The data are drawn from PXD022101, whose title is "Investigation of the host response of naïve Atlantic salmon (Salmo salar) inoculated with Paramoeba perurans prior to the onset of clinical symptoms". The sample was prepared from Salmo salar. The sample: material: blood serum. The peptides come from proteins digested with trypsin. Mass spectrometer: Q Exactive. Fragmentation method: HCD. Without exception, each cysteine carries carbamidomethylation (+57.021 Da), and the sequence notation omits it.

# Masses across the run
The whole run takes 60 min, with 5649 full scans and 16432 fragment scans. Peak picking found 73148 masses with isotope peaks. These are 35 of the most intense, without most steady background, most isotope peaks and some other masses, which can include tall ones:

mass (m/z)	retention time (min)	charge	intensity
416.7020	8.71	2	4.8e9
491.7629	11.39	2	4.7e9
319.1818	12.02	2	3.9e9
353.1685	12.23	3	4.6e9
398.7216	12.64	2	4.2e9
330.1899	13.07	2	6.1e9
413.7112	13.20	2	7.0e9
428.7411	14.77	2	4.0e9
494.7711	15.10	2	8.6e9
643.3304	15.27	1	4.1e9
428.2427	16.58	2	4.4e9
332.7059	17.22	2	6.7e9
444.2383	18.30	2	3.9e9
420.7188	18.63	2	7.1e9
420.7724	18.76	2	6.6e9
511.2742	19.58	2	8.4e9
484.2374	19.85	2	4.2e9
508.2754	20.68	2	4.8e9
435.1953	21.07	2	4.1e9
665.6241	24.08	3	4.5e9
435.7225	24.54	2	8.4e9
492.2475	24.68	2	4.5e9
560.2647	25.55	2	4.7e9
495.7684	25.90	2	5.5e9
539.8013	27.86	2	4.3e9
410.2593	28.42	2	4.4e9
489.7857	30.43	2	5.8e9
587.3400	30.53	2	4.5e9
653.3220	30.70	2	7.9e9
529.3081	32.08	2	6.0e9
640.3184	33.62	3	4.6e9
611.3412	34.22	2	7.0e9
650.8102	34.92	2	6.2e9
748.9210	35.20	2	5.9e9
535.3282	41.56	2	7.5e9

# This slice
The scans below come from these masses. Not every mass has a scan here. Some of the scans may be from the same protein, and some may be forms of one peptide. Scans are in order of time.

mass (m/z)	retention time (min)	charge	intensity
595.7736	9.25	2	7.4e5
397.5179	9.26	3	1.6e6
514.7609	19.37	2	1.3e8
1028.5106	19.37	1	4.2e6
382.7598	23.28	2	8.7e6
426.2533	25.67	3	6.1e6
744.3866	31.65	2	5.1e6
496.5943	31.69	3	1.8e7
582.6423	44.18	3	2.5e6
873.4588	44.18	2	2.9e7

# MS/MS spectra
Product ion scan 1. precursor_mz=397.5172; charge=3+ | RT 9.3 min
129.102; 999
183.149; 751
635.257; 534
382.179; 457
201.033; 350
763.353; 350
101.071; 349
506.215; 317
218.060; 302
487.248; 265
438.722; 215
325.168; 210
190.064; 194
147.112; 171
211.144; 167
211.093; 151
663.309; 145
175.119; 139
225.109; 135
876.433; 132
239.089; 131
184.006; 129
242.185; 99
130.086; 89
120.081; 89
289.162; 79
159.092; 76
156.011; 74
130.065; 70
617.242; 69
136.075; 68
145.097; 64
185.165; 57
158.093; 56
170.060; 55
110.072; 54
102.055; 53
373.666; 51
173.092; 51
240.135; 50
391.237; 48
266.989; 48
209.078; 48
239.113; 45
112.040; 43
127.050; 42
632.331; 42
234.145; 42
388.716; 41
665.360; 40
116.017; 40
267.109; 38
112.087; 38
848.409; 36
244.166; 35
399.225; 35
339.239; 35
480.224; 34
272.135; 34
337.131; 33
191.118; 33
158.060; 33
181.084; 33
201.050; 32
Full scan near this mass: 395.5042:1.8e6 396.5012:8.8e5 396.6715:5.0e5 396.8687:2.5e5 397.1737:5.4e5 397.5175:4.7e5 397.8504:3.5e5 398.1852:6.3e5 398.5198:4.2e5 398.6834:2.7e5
Labelled peaks: y1 175.12, y3 289.16, y5 506.22, y6 635.26, y7 763.35, y7^2 382.18, y8 876.43, y8^2 438.72, y9^2 487.25, y9^3 325.17, b2 218.06, y1-17 158.09, y3-17 272.14, y6-18 617.24, y7-17^2 373.67, a2 190.06, internal PLK 339.24, imm(E) 102.06, imm(R-17) 112.09
Candidates:
#1 GCPLKEGCGGR	0.99
Protein: Complement component C7 (CO7, B5X0R1)

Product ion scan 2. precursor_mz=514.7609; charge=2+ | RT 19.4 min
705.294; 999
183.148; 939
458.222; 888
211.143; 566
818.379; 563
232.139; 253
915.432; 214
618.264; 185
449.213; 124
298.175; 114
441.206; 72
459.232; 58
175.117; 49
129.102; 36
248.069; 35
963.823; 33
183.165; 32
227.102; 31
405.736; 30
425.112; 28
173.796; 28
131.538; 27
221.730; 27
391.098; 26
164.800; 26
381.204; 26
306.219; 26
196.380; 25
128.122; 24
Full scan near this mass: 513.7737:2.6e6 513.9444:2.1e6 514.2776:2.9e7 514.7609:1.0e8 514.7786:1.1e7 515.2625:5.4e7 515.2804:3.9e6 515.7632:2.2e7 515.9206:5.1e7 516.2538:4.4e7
Labelled peaks: y1 175.12, y2 232.14, y5 618.26, y6 705.29, y7 818.38, y8 915.43, y8^2 458.22, b2 211.14, y4-17 441.21, y8-18^2 449.21, b3-18 306.22, a2 183.15, internal PE 227.10, internal SC 248.07, internal PLS 298.18
Candidates:
#1 IPLSCPEGR	0.99
Protein: Complement component C7 (CO7, B5X0R1)

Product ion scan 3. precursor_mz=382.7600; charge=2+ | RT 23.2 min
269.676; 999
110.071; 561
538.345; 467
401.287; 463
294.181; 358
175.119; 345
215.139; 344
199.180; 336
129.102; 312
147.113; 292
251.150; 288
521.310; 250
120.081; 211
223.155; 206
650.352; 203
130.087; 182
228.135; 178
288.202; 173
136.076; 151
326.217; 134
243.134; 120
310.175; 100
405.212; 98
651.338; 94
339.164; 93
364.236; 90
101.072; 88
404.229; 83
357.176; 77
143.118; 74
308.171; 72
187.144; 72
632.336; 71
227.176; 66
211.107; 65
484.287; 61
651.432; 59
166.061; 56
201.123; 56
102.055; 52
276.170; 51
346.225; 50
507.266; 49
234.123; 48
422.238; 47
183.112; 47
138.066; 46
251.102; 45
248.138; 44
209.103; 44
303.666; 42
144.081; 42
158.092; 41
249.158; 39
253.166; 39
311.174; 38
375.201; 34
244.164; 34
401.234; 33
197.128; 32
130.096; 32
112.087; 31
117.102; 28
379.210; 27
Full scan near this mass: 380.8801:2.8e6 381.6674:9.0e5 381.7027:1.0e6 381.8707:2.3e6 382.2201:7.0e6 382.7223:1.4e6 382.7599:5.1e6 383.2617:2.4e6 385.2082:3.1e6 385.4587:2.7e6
Labelled peaks: no ion series assigned
Candidates: no peptide assigned

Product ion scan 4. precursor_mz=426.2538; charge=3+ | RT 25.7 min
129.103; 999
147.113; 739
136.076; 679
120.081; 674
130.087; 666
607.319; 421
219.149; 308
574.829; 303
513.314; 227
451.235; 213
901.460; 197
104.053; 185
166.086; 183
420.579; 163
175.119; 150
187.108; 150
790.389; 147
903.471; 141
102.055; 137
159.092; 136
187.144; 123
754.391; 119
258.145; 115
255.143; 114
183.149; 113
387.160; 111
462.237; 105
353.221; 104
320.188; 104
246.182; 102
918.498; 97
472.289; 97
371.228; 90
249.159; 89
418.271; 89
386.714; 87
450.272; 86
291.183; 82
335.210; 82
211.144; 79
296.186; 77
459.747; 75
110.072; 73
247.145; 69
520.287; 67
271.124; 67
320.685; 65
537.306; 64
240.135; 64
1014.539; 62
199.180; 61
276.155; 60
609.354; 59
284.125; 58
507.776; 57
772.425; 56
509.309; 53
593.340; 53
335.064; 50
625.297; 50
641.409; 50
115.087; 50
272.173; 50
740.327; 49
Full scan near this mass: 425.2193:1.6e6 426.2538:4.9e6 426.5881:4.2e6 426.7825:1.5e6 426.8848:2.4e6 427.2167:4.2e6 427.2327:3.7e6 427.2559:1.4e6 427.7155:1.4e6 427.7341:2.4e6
Labelled peaks: y1 147.11, y2 246.18, y8^2 509.31, y9^2 574.83, b7^2 459.75, y1-18 129.10, y1-17 130.09, b5-17 609.35, b6-17 772.43, b6-17^2 386.71, b7-17 901.46, b7-17^2 451.24, b8-17 1014.54, b8-17^2 507.78, precursor-17^3 420.58, imm(E) 102.06, imm(M) 104.05, imm(Y) 136.08
Candidates:
#1 KMRPLYELVK	0.99
Protein: Complement component C7 (CO7, B5X0R1)
Probable second peptide in the scan: EKLPADYWEK/3 at m/z 426.88, with b2 258.15, y2 276.16, b3 371.23, y3 462.24, y4 625.30, y5 740.33

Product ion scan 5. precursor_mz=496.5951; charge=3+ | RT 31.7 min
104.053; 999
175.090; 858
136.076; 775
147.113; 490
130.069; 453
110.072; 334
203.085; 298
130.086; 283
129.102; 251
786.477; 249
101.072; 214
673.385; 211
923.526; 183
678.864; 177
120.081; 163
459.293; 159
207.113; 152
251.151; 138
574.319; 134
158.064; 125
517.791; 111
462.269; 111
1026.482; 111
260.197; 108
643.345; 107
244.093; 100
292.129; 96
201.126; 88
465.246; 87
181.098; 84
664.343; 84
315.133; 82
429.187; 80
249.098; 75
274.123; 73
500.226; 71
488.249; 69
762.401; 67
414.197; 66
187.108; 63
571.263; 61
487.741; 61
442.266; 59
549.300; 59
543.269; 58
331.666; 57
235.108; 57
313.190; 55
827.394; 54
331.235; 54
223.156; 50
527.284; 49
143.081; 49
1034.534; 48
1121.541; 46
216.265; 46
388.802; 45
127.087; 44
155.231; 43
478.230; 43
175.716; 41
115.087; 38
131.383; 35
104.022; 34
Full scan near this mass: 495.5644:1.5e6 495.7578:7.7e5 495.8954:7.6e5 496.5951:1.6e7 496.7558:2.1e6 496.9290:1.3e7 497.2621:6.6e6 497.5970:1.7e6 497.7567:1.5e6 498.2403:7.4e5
Labelled peaks: y1 147.11, y2 260.20, y3 331.24, y4 459.29, y5 574.32, y6 673.39, y7 786.48, y8 923.53, y8^2 462.27, y11^2 643.35, y12^2 678.86, b2 203.09, b3 274.12, y1-18 129.10, y1-17 130.09, y4-17 442.27, y9-17^2 517.79, a2 175.09, internal AA-28 115.09, internal AA 143.08, internal AY-28 207.11, internal HL-28 223.16, internal AY 235.11, internal DQ 244.09, internal HL 251.15, internal YQ 292.13, internal QAI 313.19, internal DQA 315.13, internal VDQA 414.20, internal YQH 429.19, internal HLVD 465.25, internal AYQH 500.23, imm(Q) 101.07, imm(M) 104.05, imm(H) 110.07, imm(Y) 136.08
Candidates:
#1 MAAYQHLVDQAIK	0.99
Protein: Transaldolase (LOC106587773, A0ABM3E089)

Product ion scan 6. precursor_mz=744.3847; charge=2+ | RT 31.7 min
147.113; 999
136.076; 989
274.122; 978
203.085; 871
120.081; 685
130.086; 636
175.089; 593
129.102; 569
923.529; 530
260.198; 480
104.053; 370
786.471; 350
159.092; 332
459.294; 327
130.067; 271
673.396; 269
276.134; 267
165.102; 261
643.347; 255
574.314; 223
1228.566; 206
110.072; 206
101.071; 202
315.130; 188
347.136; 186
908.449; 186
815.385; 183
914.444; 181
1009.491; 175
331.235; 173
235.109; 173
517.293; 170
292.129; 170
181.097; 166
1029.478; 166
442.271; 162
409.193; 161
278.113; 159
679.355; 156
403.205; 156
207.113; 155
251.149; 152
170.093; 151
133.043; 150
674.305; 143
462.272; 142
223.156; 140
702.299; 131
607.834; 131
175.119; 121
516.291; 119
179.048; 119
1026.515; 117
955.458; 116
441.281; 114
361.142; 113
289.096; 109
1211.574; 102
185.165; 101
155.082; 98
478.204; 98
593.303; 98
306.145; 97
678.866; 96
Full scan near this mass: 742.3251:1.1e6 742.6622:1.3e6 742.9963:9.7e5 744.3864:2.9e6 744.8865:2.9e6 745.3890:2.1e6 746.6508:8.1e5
The same neutral mass as scan 5, at another charge and at about the same time. The peaks in common include that scan's y4, y5, y6, y7, y8, y8^2, y11^2 and y12^2.
Labelled peaks: y1 147.11, y2 260.20, y3 331.24, y4 459.29, y5 574.31, y6 673.40, y7 786.47, y8 923.53, y8^2 462.27, y10^2 607.83, y11^2 643.35, y12^2 678.87, b2 203.09, b3 274.12, b6 702.30, b7 815.39, b8 914.44, b9 1029.48, b11 1228.57, y1-18 129.10, y1-17 130.09, y4-18 441.28, y4-17 442.27, y9-18^2 517.29, b11-17 1211.57, a2 175.09, a6 674.31, internal AY-28 207.11, internal HL-28 223.16, internal AY 235.11, internal HL 251.15, internal YQ 292.13, internal AAY 306.15, internal DQA 315.13, imm(Q) 101.07, imm(M) 104.05, imm(H) 110.07, imm(Y) 136.08
Candidates:
#1 MAAYQHLVDQAIK	0.99
Protein: Transaldolase (LOC106587773, A0ABM3E089)

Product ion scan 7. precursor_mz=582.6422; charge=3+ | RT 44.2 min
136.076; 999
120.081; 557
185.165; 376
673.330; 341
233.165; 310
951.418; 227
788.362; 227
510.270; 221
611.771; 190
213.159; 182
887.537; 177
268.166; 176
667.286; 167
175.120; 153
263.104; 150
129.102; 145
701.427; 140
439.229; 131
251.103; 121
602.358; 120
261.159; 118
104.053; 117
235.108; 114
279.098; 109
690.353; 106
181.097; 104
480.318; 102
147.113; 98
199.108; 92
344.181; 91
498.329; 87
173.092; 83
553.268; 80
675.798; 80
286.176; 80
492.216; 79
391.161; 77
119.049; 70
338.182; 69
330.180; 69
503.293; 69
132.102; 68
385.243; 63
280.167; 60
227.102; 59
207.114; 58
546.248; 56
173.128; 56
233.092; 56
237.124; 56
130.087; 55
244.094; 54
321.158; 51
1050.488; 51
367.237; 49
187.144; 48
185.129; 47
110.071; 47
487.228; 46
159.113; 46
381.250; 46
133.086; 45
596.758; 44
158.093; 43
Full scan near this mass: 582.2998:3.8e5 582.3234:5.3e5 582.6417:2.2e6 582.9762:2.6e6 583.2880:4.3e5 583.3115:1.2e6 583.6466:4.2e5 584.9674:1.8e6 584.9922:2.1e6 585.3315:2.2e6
Labelled peaks: y1 175.12, y2 338.18, y3 439.23, y4 510.27, y5 673.33, y6 788.36, y7 951.42, y8 1050.49, b2 213.16, b4 385.24, b5 498.33, y1-17 158.09, y2-17 321.16, b4-18 367.24, b5-18 480.32, a2 185.17, internal AT 173.09, internal PT-18 181.10, internal LA 185.13, internal PT 199.11, internal YA-28 207.11, internal YA 235.11, internal YD-28 251.10, internal LAT-18 268.17, internal YD 279.10, internal LAT 286.18, imm(Y) 136.08
Candidates:
#1 VLATLPTVYDYATYR	0.99
Protein: Complement component C7 (CO7, B5X0R1)

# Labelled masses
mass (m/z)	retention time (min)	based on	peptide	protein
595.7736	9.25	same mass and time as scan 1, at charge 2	GCPLKEGCGGR	CO7
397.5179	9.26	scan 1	GCPLKEGCGGR	CO7
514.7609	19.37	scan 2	IPLSCPEGR	CO7
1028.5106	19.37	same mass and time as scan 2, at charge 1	IPLSCPEGR	CO7
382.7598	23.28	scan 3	unknown	-
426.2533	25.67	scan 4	KMRPLYELVK	CO7
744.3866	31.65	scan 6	MAAYQHLVDQAIK	Transaldolase (A0ABM3E089)
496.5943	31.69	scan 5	MAAYQHLVDQAIK	Transaldolase (A0ABM3E089)
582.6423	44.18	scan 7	VLATLPTVYDYATYR	CO7
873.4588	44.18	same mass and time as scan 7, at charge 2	VLATLPTVYDYATYR	CO7

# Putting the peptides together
- Scans 1, 2, 4 and 7: 4 peptides of Complement component C7 (CO7, B5X0R1). These scans cover residues 81-91, 273-287, 417-426 and 653-661 of its 845 residues.